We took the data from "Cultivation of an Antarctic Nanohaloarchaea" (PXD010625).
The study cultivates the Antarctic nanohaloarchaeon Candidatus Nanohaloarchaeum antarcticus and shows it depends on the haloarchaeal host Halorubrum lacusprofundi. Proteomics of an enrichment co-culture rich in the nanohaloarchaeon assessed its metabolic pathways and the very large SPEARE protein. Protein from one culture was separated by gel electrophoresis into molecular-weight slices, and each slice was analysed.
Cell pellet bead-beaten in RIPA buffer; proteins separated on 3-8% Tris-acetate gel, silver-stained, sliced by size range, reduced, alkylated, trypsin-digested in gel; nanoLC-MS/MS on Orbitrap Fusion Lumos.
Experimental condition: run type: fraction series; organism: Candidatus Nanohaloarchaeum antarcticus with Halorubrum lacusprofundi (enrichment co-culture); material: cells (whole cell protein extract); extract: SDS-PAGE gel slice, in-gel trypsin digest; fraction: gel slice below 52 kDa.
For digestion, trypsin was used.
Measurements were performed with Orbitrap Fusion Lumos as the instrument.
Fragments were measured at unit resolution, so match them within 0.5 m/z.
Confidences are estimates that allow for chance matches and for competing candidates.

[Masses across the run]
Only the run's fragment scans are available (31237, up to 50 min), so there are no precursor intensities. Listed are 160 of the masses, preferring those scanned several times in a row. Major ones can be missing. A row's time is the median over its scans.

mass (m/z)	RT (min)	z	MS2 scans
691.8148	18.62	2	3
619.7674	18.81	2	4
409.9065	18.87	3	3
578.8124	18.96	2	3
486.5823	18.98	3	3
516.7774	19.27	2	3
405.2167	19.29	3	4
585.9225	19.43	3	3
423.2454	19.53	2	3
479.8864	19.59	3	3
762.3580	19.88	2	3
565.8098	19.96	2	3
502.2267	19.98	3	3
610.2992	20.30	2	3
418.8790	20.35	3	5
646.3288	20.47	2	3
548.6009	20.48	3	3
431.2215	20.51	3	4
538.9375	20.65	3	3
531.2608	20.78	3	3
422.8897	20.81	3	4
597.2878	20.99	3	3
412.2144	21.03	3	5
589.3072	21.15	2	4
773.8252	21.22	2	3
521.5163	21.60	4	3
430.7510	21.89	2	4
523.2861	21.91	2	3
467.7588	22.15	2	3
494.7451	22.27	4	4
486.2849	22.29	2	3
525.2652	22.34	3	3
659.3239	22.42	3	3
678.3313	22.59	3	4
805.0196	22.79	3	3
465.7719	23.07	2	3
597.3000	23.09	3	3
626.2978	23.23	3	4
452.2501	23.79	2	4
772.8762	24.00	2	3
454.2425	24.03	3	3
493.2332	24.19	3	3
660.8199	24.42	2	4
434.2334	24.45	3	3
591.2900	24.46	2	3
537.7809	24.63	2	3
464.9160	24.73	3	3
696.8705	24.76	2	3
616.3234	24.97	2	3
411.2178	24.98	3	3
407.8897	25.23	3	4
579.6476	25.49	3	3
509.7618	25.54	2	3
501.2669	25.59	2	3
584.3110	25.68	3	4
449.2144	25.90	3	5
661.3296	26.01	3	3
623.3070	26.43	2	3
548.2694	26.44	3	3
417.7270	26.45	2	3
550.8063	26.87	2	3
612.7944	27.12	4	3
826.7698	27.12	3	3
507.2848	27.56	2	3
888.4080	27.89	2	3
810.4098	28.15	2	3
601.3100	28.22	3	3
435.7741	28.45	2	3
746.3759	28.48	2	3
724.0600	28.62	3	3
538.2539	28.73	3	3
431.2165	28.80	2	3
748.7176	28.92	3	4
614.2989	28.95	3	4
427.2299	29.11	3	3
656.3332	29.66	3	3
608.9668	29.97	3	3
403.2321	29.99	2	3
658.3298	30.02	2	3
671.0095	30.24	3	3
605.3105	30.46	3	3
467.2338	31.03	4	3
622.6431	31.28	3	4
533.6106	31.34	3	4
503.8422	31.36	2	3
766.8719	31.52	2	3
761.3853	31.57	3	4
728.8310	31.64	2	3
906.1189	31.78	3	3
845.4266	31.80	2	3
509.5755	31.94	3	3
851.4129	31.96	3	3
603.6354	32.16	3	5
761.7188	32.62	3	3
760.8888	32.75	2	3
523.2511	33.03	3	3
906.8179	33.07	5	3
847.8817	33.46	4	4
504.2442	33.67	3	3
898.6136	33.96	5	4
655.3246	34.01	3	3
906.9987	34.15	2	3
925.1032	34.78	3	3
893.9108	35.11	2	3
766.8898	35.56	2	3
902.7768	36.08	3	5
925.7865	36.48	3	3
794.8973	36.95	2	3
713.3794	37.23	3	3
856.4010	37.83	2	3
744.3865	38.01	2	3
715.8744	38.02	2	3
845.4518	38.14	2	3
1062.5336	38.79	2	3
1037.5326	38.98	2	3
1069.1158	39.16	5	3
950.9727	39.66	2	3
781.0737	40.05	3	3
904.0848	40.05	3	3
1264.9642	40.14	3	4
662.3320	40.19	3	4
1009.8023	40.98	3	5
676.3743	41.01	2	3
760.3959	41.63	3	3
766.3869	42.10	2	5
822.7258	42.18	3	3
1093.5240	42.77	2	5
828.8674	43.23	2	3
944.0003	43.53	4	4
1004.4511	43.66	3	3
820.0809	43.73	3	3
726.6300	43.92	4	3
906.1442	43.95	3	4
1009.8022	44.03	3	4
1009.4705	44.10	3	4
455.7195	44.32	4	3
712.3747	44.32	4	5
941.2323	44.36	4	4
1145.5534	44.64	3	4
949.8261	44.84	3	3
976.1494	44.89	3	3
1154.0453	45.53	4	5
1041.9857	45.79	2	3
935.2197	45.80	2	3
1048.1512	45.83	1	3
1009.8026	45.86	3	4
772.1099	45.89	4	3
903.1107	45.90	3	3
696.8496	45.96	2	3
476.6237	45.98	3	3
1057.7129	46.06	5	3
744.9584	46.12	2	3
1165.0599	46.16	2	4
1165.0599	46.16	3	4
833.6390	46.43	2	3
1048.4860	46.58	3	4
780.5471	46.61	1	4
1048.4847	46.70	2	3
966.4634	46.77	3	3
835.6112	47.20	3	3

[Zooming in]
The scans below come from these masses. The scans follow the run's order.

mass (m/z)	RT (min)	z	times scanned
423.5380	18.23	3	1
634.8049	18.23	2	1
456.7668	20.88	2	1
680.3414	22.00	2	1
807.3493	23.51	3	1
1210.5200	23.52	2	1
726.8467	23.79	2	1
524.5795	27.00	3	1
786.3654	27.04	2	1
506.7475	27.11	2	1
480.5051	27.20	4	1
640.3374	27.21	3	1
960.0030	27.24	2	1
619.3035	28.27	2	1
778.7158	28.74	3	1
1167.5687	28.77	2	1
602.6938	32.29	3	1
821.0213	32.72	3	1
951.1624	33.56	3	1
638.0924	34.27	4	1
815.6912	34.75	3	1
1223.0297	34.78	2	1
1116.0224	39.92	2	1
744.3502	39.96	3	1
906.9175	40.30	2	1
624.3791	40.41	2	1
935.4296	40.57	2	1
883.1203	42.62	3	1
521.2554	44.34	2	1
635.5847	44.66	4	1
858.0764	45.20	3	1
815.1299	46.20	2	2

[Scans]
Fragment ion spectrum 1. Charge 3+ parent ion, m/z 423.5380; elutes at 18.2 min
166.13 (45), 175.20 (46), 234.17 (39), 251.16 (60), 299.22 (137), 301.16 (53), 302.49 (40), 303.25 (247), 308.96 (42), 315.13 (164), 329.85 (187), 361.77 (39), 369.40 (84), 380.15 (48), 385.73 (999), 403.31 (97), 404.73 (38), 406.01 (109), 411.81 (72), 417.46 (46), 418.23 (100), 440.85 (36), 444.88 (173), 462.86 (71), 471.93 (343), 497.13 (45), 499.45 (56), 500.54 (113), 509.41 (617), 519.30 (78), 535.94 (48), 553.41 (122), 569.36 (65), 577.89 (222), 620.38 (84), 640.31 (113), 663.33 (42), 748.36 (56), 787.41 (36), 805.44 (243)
Peptide matches:
  YYHGQTTDKR - confident
Assignments:
175.20  y1
299.22  a2
303.25  y2
315.13  y8+++
369.40  y9+++
403.31  y7++
418.23  y3
462.86  y8-H2O++
471.93  y8++
519.30  y4
553.41  y9++
620.38  y5
748.36  y6
787.41  y7-H2O
805.44  y7

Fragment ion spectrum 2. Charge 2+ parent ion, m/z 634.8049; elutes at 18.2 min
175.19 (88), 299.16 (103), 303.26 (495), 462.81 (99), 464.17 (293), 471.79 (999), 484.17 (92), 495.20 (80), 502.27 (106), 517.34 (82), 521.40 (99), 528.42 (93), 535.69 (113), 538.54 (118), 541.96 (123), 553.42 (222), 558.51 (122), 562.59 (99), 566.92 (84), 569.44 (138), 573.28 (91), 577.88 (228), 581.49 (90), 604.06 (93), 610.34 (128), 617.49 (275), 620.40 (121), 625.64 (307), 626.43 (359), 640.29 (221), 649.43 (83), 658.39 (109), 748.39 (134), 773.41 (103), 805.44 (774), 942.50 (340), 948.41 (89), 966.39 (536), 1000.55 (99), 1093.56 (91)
The same neutral mass as scan 1, at another charge and at about the same time. Recurring here: that scan's y1, y2, y5, y6, y7, y8++ and y9++.
Peptide matches:
  YYHGQTTDKR - confident
Assignments:
175.19  y1
299.16  a2
303.26  y2
464.17  b3
471.79  y8++
502.27  y4-NH3
553.42  y9++
620.40  y5
625.64  p-H2O++
649.43  b5
748.39  y6
805.44  y7
942.50  y8
948.41  b8-H2O
966.39  b8

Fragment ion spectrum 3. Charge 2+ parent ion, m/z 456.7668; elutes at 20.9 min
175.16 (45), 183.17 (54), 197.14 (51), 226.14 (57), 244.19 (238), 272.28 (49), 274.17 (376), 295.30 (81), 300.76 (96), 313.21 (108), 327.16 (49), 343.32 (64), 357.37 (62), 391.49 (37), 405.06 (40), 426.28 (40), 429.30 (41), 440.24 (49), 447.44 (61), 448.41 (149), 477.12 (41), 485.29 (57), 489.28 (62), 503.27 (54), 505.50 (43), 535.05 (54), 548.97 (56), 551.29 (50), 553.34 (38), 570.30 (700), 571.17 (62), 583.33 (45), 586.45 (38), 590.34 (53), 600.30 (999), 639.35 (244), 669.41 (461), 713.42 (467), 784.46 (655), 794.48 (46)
Peptide matches:
  KALPNDVR - confident
Assignments:
175.16  y1
183.17  b2-NH3
274.17  y2
295.30  b3-H2O
300.76  y5++
313.21  b3
357.37  y6++
485.29  y4-H2O
503.27  y4
583.33  y5-NH3
600.30  y5
639.35  b6
713.42  y6
784.46  y7

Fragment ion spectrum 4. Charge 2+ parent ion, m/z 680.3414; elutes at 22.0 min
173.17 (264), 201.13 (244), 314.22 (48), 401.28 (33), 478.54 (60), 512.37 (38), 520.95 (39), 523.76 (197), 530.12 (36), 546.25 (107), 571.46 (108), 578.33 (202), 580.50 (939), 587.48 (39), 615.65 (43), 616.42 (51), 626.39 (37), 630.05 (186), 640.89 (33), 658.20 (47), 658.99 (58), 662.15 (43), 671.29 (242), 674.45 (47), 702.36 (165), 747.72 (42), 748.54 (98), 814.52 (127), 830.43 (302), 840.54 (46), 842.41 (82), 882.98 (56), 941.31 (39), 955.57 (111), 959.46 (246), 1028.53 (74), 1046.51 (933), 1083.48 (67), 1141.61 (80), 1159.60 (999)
Peptide matches:
  TVLSEKRPEDGE - confident
Assignments:
173.17  a2
201.13  b2
314.22  b3
401.28  b4
512.37  b5-H2O
520.95  b9++
523.76  y9++
546.25  y5
571.46  y10-H2O++
578.33  b10++
580.50  y10++
630.05  y11++
671.29  p-H2O++
702.36  y6
814.52  b7
830.43  y7
959.46  y8
1028.53  y9-H2O
1046.51  y9
1141.61  y10-H2O
1159.60  y10

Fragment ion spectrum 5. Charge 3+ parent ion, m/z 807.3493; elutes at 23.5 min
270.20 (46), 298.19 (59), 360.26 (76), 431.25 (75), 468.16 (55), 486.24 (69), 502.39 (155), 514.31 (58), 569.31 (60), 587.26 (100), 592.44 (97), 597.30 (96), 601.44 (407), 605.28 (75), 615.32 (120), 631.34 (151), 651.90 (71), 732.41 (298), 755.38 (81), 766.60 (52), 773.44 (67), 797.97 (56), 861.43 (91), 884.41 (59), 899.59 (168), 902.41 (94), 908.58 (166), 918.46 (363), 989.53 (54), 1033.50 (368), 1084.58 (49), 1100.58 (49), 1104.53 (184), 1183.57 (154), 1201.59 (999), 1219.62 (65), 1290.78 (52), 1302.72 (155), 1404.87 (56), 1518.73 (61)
Peptide matches:
  ASESETPAESETPADGETEAAGQR - confident
Assignments:
270.20  b3-H2O
360.26  y3
431.25  y4
486.24  b5-H2O
502.39  y5
587.26  b6-H2O
592.44  y12-H2O++
601.44  y12++
605.28  b6
631.34  y6
651.90  y13++
732.41  y7
755.38  b8-H2O
773.44  b8
861.43  y8
884.41  b9-H2O
899.59  y18-H2O++
902.41  b9
908.58  y18++
918.46  y9
989.53  b10
1033.50  y10
1100.58  b11-H2O
1104.53  y11
1183.57  y12-H2O
1201.59  y12
1219.62  b12
1302.72  y13
1518.73  y15

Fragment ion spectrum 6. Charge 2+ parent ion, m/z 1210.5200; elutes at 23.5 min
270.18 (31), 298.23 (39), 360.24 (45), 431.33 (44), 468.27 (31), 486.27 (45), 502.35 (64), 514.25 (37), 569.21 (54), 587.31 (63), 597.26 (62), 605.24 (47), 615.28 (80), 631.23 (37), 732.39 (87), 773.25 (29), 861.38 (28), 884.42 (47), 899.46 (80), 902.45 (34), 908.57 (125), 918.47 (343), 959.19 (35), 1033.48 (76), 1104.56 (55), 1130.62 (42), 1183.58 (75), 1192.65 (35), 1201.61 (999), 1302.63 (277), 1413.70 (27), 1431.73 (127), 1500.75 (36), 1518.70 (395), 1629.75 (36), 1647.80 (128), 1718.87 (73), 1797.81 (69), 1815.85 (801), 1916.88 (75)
The same neutral mass as scan 5, in a different charge state and at about the same time. The peaks in common include scan 5's y7, y8, y9, y10, y11, y13, y15 and y18++.
Peptide matches:
  ASESETPAESETPADGETEAAGQR - confident
Assignments:
270.18  b3-H2O
360.24  y3
431.33  y4
486.27  b5-H2O
502.35  y5
587.31  b6-H2O
605.24  b6
631.23  y6
732.39  y7
773.25  b8
861.38  y8
884.42  b9-H2O
899.46  y18-H2O++
902.45  b9
908.57  y18++
918.47  y9
959.19  y19++
1033.48  y10
1104.56  y11
1183.58  y12-H2O
1302.63  y13
1413.70  y14-H2O
1431.73  y14
1500.75  y15-H2O
1518.70  y15
1629.75  y16-H2O
1647.80  y16
1718.87  y17
1797.81  y18-H2O
1815.85  y18
1916.88  y19

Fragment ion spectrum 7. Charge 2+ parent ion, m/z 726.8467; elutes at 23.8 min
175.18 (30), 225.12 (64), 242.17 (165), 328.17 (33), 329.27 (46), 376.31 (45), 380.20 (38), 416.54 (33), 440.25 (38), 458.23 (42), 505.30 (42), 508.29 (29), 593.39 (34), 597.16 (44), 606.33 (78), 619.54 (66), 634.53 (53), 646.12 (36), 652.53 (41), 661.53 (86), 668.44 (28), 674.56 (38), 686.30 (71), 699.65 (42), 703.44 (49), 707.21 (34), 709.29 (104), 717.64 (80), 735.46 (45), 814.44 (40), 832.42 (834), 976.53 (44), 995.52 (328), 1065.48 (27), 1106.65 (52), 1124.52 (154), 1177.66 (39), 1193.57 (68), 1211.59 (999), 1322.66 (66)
Peptide matches:
  LQSEYPETESAAK - confident
Assignments:
225.12  b2-NH3
242.17  b2
329.27  b3
376.31  y4
440.25  b4-H2O
458.23  b4
505.30  y5
593.39  a5
661.53  y12-H2O++
717.64  p-H2O++
735.46  y7
814.44  y8-H2O
832.42  y8
995.52  y9
1106.65  y10-H2O
1124.52  y10
1193.57  y11-H2O
1211.59  y11
1322.66  y12-NH3

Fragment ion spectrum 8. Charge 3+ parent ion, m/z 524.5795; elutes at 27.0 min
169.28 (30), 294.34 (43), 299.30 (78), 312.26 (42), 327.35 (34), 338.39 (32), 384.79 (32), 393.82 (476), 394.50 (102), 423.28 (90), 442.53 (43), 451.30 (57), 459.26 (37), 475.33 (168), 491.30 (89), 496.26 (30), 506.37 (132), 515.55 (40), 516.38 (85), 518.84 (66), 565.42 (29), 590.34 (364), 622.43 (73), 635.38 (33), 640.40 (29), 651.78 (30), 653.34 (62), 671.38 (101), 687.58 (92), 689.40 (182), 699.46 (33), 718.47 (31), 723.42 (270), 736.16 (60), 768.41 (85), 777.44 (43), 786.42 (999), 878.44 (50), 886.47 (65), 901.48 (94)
Peptide matches:
  HGVETFDPVDHYR - confident
Assignments:
294.34  b3
327.35  b6-H2O++
338.39  y2
393.82  y6++ or b7++
423.28  b4
451.30  y7++
475.33  y3
506.37  b5-H2O
590.34  y4
653.34  b6-H2O
671.38  b6
689.40  y5
699.46  b12++
768.41  b7-H2O or y6-H2O
786.42  y6 or b7
901.48  y7

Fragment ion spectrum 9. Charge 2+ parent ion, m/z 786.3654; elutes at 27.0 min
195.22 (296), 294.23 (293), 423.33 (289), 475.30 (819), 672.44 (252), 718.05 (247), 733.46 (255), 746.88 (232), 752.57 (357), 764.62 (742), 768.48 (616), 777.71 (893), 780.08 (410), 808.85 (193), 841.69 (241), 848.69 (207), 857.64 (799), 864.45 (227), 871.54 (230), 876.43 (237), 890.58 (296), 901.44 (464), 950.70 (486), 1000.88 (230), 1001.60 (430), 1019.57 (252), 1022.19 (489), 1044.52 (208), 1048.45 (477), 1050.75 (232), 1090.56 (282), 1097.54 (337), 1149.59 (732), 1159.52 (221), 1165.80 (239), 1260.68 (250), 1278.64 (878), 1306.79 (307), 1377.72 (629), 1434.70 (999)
The same neutral mass as scan 8, at another charge and at about the same time. Shared peaks include scan 8's b3, b4, y3 and y7.
Peptide matches:
  HGVETFDPVDHYR - confident
Assignments:
195.22  b2
294.23  b3
423.33  b4
475.30  y3
672.44  y5-NH3
718.05  y12++
777.71  p-H2O++
901.44  y7
1048.45  y8
1097.54  b10
1149.59  y9
1260.68  y10-H2O
1278.64  y10
1377.72  y11
1434.70  y12

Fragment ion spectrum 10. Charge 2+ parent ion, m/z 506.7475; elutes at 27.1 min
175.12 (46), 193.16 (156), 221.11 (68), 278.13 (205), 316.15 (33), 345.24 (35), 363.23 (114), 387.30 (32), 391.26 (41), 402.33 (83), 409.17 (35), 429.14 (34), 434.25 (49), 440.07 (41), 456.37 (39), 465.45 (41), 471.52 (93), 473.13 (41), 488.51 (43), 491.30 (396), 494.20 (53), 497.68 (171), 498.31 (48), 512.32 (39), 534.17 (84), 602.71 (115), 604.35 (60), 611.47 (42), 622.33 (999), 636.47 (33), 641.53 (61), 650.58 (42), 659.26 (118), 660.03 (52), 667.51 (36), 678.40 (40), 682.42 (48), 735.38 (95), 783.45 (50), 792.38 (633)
Peptide matches:
  GYGIMGTSAR - confident
Assignments:
175.12  y1
193.16  a2
221.11  b2
278.13  b3
316.15  y3-NH3
363.23  a4
391.26  b4
434.25  y4
491.30  y5
497.68  p-H2O++
604.35  y6-H2O
622.33  y6
735.38  y7
792.38  y8

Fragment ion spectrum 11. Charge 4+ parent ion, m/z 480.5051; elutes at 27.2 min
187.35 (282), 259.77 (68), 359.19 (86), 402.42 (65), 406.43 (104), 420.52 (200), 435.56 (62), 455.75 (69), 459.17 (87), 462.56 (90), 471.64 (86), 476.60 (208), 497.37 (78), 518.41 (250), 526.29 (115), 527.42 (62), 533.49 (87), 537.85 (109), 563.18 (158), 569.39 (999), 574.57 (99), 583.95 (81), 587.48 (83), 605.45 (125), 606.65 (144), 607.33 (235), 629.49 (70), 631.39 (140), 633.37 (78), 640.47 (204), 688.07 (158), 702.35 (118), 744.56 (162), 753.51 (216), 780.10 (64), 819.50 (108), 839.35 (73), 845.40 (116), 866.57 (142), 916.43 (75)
Peptide matches:
  TIEDRDDAHLITHALAK - confident
Assignments:
359.19  y10+++
402.42  y4
435.56  y12+++
459.17  b4 or b8++
518.41  b9-H2O++
526.29  y14+++
537.85  y10++
569.39  y15+++
583.95  b10++
631.39  b11-H2O++
640.47  y6 or b11++
702.35  a6
753.51  y7
845.40  b7
866.57  y8
916.43  b8

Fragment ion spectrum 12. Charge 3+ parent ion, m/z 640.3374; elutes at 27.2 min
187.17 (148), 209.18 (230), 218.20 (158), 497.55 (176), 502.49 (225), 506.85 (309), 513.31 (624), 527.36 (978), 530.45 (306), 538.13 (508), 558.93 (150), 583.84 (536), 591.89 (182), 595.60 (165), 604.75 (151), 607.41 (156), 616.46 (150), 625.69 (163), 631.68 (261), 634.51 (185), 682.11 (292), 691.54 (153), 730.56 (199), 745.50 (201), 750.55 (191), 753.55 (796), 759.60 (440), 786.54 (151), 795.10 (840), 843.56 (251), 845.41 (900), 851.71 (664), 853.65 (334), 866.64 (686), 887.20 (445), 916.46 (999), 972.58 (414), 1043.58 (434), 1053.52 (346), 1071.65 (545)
Same neutral mass as scan 11, in a different charge state and at about the same time. The peaks in common include scan 11's b7, b8, b10++, y7, y8 and y10++.
Peptide matches:
  TIEDRDDAHLITHALAK - confident
Assignments:
187.17  a2
218.20  y2
502.49  y9++
506.85  b13+++
527.36  b9++
530.45  b14+++
538.13  y10++
583.84  b10++
591.89  b16+++
595.60  y11++
634.51  p-H2O+++
682.11  b12-H2O++
750.55  b13-H2O++
753.55  y7
759.60  b13++
795.10  b14++
845.41  b7
851.71  b15++
866.64  y8
887.20  b16++
916.46  b8
1053.52  b9

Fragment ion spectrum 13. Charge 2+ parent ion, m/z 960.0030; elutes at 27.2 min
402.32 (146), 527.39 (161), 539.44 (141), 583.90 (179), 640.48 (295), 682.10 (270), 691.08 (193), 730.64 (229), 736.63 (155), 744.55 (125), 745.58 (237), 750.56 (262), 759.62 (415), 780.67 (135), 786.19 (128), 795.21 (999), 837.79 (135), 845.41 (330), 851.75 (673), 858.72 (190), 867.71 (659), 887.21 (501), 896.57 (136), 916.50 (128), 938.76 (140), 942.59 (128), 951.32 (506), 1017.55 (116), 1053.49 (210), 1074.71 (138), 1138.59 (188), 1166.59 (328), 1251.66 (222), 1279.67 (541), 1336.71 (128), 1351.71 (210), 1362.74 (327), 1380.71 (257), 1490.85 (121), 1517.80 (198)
The same neutral mass as scan 11, at another charge and at about the same time. Shared peaks include scan 11's b7, b8, b10++ and y4.
Peptide matches:
  TIEDRDDAHLITHALAK - confident
Assignments:
402.32  y4
527.39  b9++
539.44  y5
583.90  b10++
640.48  y6
691.08  b12++
759.62  b13++
795.21  b14++
845.41  b7
851.75  b15++
887.21  b16++
916.50  b8
951.32  p-H2O++
1053.49  b9
1074.71  y10
1138.59  a10
1166.59  b10
1251.66  a11
1279.67  b11
1362.74  b12-H2O
1380.71  b12
1517.80  b13

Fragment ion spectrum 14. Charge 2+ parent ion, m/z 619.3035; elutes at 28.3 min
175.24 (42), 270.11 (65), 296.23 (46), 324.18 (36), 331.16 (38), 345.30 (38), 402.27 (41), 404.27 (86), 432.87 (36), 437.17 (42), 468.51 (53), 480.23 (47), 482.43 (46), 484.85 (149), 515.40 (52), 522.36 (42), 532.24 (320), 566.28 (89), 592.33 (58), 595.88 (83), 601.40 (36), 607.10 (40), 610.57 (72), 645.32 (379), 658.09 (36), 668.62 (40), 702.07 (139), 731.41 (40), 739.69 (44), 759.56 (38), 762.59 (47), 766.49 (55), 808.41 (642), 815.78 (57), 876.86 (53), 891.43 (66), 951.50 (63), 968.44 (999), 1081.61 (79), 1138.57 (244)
Peptide matches:
  VGIC(+57.02)YIQNDR - confident
Assignments:
175.24  y1
270.11  b3
402.27  a4
404.27  y3
484.85  y7++
532.24  y4
645.32  y5
808.41  y6
951.50  y7-NH3
968.44  y7
1081.61  y8
1138.57  y9

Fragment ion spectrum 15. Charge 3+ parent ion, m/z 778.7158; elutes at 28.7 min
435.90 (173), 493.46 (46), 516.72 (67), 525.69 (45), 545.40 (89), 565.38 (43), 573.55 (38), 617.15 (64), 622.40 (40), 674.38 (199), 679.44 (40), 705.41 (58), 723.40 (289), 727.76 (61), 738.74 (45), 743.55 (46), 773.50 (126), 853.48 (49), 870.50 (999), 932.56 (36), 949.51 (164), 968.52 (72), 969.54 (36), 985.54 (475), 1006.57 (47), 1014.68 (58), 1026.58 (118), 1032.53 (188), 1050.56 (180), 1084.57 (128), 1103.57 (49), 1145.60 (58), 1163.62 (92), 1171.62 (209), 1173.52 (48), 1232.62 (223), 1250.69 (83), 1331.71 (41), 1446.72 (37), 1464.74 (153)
Peptide matches:
  NAIEHGTPETLSVDPVEQNAGR - confident
Assignments:
435.90  y8++
493.46  y9++
545.40  y5
565.38  b5
573.55  b11-H2O++
622.40  b6
674.38  y6
679.44  y19+++
705.41  b7-H2O
723.40  b7
773.50  y7
853.48  y8-NH3
870.50  y8
932.56  b9-NH3
949.51  b9
968.52  y9-NH3
969.54  y9-NH3 M+1
985.54  y9
1032.53  b10-H2O
1050.56  b10
1084.57  y10
1145.60  b11-H2O
1163.62  b11
1171.62  y11
1232.62  b12-H2O
1250.69  b12
1331.71  b13-H2O
1446.72  b14-H2O
1464.74  b14

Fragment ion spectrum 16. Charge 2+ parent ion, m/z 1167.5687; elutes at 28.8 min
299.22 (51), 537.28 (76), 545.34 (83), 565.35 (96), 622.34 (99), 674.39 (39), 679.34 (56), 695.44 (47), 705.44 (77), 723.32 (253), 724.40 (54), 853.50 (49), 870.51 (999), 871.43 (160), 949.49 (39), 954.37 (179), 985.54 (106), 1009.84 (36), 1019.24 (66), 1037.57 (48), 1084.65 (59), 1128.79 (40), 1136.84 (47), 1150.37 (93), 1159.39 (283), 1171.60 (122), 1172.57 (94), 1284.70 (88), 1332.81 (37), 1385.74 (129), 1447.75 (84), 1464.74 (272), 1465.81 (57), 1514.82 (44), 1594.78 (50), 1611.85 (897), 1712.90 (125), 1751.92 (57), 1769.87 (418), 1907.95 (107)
The same neutral mass as scan 15, in a different charge state and at about the same time. Recurring here: scan 15's b9, b14, y5, y6, y8, y9, y10 and y11.
Peptide matches:
  NAIEHGTPETLSVDPVEQNAGR - confident
Assignments:
299.22  b3
537.28  a5
545.34  y5
565.35  b5
622.34  b6
674.39  y6
695.44  a7
705.44  b7-H2O
723.32  b7
724.40  b7 M+1
853.50  y8-NH3
870.51  y8
871.43  y8 M+1
949.49  b9
954.37  y18++
985.54  y9
1084.65  y10
1159.39  p-NH3++
1171.60  y11
1172.57  y11 M+1
1284.70  y12
1332.81  b13-NH3
1385.74  y13
1447.75  b14-NH3
1464.74  b14
1465.81  b14 M+1
1514.82  y14
1594.78  y15-NH3
1611.85  y15
1712.90  y16
1751.92  y17-H2O
1769.87  y17

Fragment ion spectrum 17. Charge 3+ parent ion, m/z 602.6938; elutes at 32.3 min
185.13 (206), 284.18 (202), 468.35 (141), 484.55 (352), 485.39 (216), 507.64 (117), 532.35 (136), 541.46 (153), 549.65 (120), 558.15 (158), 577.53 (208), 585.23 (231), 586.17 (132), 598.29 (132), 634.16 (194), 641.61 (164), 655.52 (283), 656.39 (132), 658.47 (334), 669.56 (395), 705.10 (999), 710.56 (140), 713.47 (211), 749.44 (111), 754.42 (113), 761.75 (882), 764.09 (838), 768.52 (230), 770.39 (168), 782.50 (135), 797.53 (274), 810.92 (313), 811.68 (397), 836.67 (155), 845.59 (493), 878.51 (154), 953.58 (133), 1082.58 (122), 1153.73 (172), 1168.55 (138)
Peptide matches:
  ALVLAAIAEGKHVVTANK selected as M+1 - confident
Assignments:
185.13  b2
284.18  b3
468.35  b5
532.35  y5
577.53  y11++
634.16  y12++
669.56  y13++
705.10  y14++
761.75  y15++
764.09  b16-H2O++
768.52  y7
810.92  y16++
878.51  y8-H2O
953.58  y9
1082.58  y10
1153.73  y11

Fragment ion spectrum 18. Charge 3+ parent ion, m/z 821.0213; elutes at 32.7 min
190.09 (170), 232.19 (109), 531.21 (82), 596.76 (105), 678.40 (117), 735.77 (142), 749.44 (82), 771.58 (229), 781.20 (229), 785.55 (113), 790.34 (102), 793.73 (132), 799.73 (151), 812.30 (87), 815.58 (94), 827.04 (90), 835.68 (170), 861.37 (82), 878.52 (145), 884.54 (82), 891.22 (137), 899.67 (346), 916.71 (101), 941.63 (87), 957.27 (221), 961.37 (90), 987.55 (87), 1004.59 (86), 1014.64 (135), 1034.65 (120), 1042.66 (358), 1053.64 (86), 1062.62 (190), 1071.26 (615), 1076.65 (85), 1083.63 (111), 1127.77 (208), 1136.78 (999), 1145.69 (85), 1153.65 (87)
Peptide matches:
  (+42.01)-M(+15.99)MGGNDQQAYDRGTSLFSPDGR - fairly confident
  (+42.01)-MM(+15.99)GGNDQQAYDRGTSLFSPDGR - doubtful
Assignments for the leading candidate:
190.09  b1
232.19  y2
531.21  y5
596.76  y11++
678.40  y6
735.77  y13++
771.58  y14++
835.68  y15++
861.37  y8-NH3
878.52  y8
899.67  y16++
957.27  y17++ or b17-H2O++
1042.66  y19++
1071.26  y20++
1127.77  y21-H2O++
1136.78  y21++

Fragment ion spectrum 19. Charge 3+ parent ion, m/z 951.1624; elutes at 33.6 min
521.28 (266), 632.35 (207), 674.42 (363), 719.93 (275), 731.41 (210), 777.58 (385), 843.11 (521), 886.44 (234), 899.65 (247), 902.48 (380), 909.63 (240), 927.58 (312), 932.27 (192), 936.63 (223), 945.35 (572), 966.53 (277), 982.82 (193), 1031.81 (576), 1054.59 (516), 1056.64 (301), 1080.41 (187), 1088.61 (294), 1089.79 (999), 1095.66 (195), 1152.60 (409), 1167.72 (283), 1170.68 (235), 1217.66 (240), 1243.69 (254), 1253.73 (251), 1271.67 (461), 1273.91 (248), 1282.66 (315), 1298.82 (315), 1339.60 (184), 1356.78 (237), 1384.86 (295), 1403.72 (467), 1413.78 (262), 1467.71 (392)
Peptide matches:
  AFATELRPLIGEDRDIPAPDVNTGQR - fairly confident
Assignments:
632.35  b17+++
674.42  y6
719.93  y13++
777.58  y14++
843.11  b15++
886.44  y8 or b8
899.65  b16++
945.35  p-H2O+++
1031.81  y19++ or b19++
1054.59  y10
1089.79  b20++
1095.66  b10-NH3
1167.72  y11
1282.66  y12
1298.82  b12
1339.60  b25++
1413.78  b13

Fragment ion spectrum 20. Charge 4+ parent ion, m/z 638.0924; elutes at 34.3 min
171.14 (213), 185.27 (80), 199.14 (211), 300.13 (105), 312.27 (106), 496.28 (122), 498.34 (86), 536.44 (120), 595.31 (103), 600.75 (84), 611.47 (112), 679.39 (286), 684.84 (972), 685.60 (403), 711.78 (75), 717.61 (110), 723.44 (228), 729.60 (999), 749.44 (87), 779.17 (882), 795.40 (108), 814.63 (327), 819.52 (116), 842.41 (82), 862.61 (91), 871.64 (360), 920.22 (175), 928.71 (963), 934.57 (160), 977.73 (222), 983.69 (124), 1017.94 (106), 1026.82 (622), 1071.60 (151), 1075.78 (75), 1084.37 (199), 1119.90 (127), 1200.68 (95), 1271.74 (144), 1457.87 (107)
Peptide matches:
  VVIADPVNNAVSVAEHDQFLKQR - confident
Assignments:
171.14  a2
199.14  b2
312.27  b3
498.34  b5
536.44  y8++
595.31  b6
600.75  y9++
684.84  y18+++
723.44  y19+++
729.60  y12++
779.17  y13++
814.63  y14++
819.52  y6
862.61  y15-H2O++
871.64  y15++
928.71  y16++
934.57  y7
1026.82  y18++
1071.60  y8
1084.37  y19++
1119.90  y20++
1200.68  y9
1271.74  y10
1457.87  y12

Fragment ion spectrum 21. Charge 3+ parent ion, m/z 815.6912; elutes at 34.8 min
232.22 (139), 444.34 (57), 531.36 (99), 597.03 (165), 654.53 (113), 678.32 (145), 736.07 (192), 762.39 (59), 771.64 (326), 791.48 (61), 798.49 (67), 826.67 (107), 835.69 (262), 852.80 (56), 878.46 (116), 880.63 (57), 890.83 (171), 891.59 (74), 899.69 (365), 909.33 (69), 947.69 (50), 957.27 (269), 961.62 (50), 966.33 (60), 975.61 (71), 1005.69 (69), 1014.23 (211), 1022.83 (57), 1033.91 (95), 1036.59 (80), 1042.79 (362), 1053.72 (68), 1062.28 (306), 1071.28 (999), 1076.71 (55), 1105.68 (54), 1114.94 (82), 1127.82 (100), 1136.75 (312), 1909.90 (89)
Compared with scan 18, the neutral mass is about 15.99 Da lighter. Shared peaks include scan 18's y11++, y13++, y14++, y15++, y16++, y19++, y20++ and y21++.
Peptide matches:
  (+42.01)-MMGGNDQQAYDRGTSLFSPDGR - confident
Assignments:
232.22  y2
444.34  y4
531.36  y5
597.03  y11++
654.53  y12++
678.32  y6
736.07  y13++
762.39  y14-H2O++
771.64  y14++
791.48  y7
826.67  y15-H2O++
835.69  y15++
878.46  y8
890.83  y16-H2O++ or y16-NH3++
899.69  y16++
957.27  y17++
961.62  y9-H2O
975.61  b9
1014.23  y18++
1033.91  y19-H2O++ or y19-NH3++
1036.59  y10
1042.79  y19++
1062.28  y20-H2O++
1071.28  y20++
1127.82  y21-H2O++ or b21-NH3++
1136.75  y21++

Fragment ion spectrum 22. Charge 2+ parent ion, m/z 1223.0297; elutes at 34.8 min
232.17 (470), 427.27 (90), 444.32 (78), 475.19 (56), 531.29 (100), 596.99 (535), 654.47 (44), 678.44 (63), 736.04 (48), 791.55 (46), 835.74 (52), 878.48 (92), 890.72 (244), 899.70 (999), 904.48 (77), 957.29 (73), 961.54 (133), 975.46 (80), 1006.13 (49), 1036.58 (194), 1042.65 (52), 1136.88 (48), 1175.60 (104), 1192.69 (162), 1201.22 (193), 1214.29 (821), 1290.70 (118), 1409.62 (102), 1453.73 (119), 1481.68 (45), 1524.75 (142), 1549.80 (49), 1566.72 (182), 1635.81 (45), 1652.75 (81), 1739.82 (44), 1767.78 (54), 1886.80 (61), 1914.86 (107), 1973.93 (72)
Same neutral mass as scan 21, at another charge and at about the same time. The peaks in common include scan 21's y10, y11++, y12++, y13++, y15++, y16++, y19++ and y21++.
Peptide matches:
  (+42.01)-MMGGNDQQAYDRGTSLFSPDGR - confident
Assignments:
232.17  y2
427.27  y4-NH3
444.32  y4
531.29  y5
596.99  y11++
654.47  y12++
678.44  y6
736.04  y13++
791.55  y7
835.74  y15++
878.48  y8
890.72  y16-H2O++
899.70  y16++
904.48  b8
961.54  y9-H2O
975.46  b9
1036.58  y10
1042.65  y19++
1136.88  y21++
1175.60  y11-NH3
1192.69  y11
1214.29  p-H2O++
1290.70  y12-NH3
1409.62  b12
1453.73  y13-NH3
1524.75  y14-NH3
1549.80  b14-H2O
1652.75  y15-NH3
1739.82  a16
1767.78  b16
1886.80  a17
1914.86  b17
1973.93  a18

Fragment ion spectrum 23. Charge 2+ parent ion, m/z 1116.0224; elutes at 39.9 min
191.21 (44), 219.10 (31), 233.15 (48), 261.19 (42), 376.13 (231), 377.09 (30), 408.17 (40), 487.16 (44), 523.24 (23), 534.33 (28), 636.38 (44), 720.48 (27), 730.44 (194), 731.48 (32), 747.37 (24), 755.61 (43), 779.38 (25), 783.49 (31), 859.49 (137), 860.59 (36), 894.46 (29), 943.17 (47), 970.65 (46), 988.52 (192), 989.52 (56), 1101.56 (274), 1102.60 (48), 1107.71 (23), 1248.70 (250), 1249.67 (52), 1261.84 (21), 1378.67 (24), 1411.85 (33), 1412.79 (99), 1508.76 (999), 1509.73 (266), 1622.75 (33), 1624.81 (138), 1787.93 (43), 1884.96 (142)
Peptide matches:
  AFEPYDPYFIEEPVMIDR - confident
Assignments:
191.21  a2
219.10  b2
534.33  y4
730.44  y6
731.48  y6 M+1
859.49  y7
860.59  y7 M+1
970.65  y8-H2O
988.52  y8
989.52  y8 M+1
1101.56  y9
1248.70  y10
1249.67  y10 M+1
1411.85  y11
1508.76  y12
1509.73  y12 M+1

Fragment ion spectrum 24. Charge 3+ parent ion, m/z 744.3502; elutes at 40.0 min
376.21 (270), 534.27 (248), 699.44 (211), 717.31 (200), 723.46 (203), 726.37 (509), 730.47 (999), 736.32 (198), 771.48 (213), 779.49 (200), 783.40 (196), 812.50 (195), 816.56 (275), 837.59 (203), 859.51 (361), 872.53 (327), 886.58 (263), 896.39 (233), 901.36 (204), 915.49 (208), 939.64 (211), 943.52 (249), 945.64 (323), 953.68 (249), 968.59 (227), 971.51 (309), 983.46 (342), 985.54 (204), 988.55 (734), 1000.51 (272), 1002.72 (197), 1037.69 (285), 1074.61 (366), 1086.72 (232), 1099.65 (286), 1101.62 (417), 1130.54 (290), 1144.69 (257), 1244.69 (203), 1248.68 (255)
Same neutral mass as scan 23, at another charge and at about the same time. Recurring here: scan 23's y4, y6, y7, y8, y9 and y10.
Peptide matches:
  AFEPYDPYFIEEPVMIDR - fairly confident
Assignments:
534.27  y4
723.46  b6
730.47  y6
812.50  y13++
859.51  y7
971.51  b16++
983.46  b8
988.55  y8
1101.62  y9
1130.54  b9
1248.68  y10

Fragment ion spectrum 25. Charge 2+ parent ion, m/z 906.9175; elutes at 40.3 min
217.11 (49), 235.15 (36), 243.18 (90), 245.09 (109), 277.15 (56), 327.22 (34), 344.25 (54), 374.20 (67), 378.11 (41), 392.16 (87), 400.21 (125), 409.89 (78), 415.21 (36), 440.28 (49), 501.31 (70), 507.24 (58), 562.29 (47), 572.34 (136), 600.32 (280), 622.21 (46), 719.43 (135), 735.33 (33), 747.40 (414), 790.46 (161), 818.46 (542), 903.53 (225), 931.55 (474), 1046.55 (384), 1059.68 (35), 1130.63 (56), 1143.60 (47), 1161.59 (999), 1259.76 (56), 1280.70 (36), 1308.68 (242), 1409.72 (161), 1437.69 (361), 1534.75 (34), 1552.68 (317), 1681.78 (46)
Peptide matches:
  RGADTVFALDDFEDEL - confident
Assignments:
243.18  y2-H2O
400.21  b4
409.89  b8++
501.31  b5
572.34  a6
600.32  b6
719.43  a7
747.40  b7
790.46  a8
818.46  b8
903.53  a9
931.55  b9
1046.55  b10
1143.60  b11-H2O
1161.59  b11
1280.70  a12
1308.68  b12
1409.72  a13
1437.69  b13
1534.75  b14-H2O
1552.68  b14
1681.78  b15

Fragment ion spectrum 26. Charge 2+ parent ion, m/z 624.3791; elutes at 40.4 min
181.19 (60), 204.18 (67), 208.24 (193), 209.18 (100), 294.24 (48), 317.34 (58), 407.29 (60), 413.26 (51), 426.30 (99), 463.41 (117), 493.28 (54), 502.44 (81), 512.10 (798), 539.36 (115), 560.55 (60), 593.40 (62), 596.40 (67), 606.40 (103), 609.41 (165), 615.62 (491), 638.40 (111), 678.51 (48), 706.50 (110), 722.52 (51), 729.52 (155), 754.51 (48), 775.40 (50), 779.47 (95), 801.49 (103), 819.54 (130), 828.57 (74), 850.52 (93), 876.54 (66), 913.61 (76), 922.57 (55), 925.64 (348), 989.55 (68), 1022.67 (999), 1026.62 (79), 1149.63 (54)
Peptide matches:
  QPPPVIWLLGK - confident
Assignments:
204.18  y2
208.24  b2-H2O
317.34  y3
413.26  y4-NH3
463.41  y8++
502.44  b5-NH3
512.10  y9++
560.55  y10++
615.62  p-H2O++
729.52  y6
801.49  b7-NH3
828.57  y7
913.61  b8-H2O
925.64  y8
1022.67  y9
1026.62  b9-H2O

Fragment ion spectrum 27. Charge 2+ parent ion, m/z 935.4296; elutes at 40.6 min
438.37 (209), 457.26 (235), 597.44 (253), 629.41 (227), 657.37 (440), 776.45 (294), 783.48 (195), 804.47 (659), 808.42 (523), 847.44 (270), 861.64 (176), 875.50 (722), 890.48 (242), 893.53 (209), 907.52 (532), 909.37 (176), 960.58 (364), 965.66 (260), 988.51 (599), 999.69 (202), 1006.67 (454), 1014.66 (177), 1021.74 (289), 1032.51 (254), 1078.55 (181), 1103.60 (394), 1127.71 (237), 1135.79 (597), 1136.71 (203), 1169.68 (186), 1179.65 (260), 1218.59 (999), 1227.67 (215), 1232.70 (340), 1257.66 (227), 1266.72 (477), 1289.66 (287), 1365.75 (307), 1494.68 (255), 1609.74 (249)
Against scan 25, the neutral mass is about 57.02 Da heavier. Shifted by that mass, divided by the ion's charge: scan 25's b4 to 457.26, b6 to 657.37, b7 to 804.47, b8 to 875.50, b8++ to 438.37.
Peptide matches:
  (+57.02)-RGADTVFALDDFEDEL - tentative
  RGAD(+57.02)TVFALDDFEDEL - doubtful
Assignments for the leading candidate:
438.37  b8++
457.26  b4
629.41  a6
657.37  b6
776.45  a7
804.47  b7
847.44  a8
875.50  b8
988.51  b9
1103.60  b10
1218.59  b11
1365.75  b12
1494.68  b13
1609.74  b14

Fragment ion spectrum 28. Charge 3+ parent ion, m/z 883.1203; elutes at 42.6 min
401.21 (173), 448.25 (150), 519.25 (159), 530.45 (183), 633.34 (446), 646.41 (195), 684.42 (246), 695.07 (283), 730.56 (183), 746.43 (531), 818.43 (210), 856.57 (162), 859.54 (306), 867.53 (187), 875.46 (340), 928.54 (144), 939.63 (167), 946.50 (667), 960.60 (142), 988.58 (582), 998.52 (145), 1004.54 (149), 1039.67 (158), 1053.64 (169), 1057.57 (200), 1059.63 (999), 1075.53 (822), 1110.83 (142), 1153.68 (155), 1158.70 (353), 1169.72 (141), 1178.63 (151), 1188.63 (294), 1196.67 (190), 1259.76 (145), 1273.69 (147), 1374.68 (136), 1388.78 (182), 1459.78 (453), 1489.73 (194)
Peptide matches:
  KGIAYLGDGLAVDDALESLLNADEGK - confident
Assignments:
448.25  y4
519.25  y5
530.45  b11++
633.34  y6
646.41  b6
695.07  b14++
730.56  b15++
746.43  y7
818.43  b8
859.54  y8
875.46  b9
928.54  y9-H2O
946.50  y9
960.60  a10
988.58  b10
1057.57  y10-H2O
1059.63  b11
1075.53  y10
1158.70  b12
1188.63  y11
1259.76  y12
1273.69  b13
1374.68  y13
1388.78  b14
1459.78  b15
1489.73  y14

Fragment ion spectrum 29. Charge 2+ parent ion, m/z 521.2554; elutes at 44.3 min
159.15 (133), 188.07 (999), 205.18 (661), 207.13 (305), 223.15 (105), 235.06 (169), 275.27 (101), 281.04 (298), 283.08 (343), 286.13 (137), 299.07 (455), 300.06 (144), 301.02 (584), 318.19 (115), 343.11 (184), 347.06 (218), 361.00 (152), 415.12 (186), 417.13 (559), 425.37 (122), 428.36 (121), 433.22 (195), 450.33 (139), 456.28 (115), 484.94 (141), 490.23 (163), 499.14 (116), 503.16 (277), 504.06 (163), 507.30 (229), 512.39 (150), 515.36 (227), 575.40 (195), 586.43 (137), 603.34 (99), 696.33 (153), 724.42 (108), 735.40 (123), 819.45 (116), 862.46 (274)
Peptide matches:
  AYFGLDGLW - fairly confident
Assignments:
159.15  immonium W
205.18  y1
207.13  a2
235.06  b2
318.19  y2
490.23  y4
512.39  p-H2O++
603.34  y5
724.42  b7
819.45  b8-H2O

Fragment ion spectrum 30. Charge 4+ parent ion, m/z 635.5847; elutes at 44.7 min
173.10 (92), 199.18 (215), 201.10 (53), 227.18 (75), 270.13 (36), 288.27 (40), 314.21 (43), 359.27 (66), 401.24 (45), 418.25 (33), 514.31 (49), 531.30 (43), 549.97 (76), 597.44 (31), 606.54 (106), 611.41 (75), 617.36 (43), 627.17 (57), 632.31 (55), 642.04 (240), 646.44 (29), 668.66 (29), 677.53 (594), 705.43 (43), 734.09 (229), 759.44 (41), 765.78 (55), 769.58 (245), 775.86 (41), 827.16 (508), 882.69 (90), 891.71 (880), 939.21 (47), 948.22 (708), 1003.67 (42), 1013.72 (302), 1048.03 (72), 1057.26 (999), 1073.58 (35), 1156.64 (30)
Peptide matches:
  LISLSMLEDAIAALSERDHDLAR - confident
Assignments:
199.18  a2
227.18  b2
314.21  b3
359.27  y3
514.31  b5
549.97  y9++
606.54  y10++
611.41  y5
617.36  a6
642.04  y11++
677.53  y12++
734.09  y13++
769.58  y14++
827.16  y15++
882.69  y16-H2O++
891.71  y16++
939.21  y17-H2O++
948.22  y17++
1013.72  y18++
1048.03  y19-H2O++
1057.26  y19++
1073.58  b10

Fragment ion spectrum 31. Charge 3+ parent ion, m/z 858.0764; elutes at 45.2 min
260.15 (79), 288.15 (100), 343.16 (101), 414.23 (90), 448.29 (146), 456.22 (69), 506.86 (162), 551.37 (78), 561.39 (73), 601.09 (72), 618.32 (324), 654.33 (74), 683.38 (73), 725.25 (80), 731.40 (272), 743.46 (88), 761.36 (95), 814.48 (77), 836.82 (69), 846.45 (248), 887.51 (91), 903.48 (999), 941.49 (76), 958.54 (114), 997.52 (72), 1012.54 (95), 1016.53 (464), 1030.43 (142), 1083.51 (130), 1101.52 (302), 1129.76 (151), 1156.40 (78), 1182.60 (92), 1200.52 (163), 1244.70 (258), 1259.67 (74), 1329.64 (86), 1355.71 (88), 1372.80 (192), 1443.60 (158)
Peptide matches:
  TWADGDDPTAAVQDLLGDLGLSEGR - confident
Assignments:
260.15  a2
288.15  b2
343.16  y3-H2O
448.29  y4
456.22  b4-H2O
551.37  b11++
561.39  y5
601.09  b12++
618.32  y6
731.40  y7
761.36  b7
846.45  y8
903.48  y9
941.49  b9-H2O
997.52  b20-H2O++
1012.54  y20-H2O++ or b10-H2O
1016.53  y10
1030.43  b10
1083.51  b11-H2O
1101.52  b11
1129.76  y11
1182.60  b12-H2O
1200.52  b12
1244.70  y12
1355.71  y13-NH3
1372.80  y13
1443.60  b14

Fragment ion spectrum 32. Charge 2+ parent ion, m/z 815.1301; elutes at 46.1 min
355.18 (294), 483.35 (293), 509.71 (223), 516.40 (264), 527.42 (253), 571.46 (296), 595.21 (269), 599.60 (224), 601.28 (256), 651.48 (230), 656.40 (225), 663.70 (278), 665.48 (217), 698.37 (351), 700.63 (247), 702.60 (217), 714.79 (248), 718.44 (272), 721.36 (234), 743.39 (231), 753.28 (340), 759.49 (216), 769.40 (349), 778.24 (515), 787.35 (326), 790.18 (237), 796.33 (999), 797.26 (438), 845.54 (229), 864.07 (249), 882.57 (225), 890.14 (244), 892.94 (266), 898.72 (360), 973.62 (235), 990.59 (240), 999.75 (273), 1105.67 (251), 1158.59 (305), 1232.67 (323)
Peptide matches: unknown

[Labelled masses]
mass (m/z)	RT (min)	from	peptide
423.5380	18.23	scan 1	YYHGQTTDKR
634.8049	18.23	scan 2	YYHGQTTDKR
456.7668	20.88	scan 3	KALPNDVR
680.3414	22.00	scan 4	TVLSEKRPEDGE
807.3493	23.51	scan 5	ASESETPAESETPADGETEAAGQR
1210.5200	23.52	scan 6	ASESETPAESETPADGETEAAGQR
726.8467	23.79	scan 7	LQSEYPETESAAK
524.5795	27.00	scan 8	HGVETFDPVDHYR
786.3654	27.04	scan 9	HGVETFDPVDHYR
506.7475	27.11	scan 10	GYGIMGTSAR
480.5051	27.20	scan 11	TIEDRDDAHLITHALAK
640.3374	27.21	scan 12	TIEDRDDAHLITHALAK
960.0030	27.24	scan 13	TIEDRDDAHLITHALAK
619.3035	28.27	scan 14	VGIC(+57.02)YIQNDR
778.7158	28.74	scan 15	NAIEHGTPETLSVDPVEQNAGR
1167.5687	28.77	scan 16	NAIEHGTPETLSVDPVEQNAGR
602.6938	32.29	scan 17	ALVLAAIAEGKHVVTANK selected as M+1
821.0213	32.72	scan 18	(+42.01)-M(+15.99)MGGNDQQAYDRGTSLFSPDGR (site uncertain)
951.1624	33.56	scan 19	AFATELRPLIGEDRDIPAPDVNTGQR
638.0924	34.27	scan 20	VVIADPVNNAVSVAEHDQFLKQR
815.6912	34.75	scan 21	(+42.01)-MMGGNDQQAYDRGTSLFSPDGR
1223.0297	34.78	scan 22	(+42.01)-MMGGNDQQAYDRGTSLFSPDGR
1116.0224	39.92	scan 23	AFEPYDPYFIEEPVMIDR
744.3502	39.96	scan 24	AFEPYDPYFIEEPVMIDR
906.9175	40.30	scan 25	RGADTVFALDDFEDEL
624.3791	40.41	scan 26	QPPPVIWLLGK
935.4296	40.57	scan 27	(+57.02)-RGADTVFALDDFEDEL (uncertain)
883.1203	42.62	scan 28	KGIAYLGDGLAVDDALESLLNADEGK
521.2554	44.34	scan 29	AYFGLDGLW
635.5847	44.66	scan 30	LISLSMLEDAIAALSERDHDLAR
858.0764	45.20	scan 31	TWADGDDPTAAVQDLLGDLGLSEGR
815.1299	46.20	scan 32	no label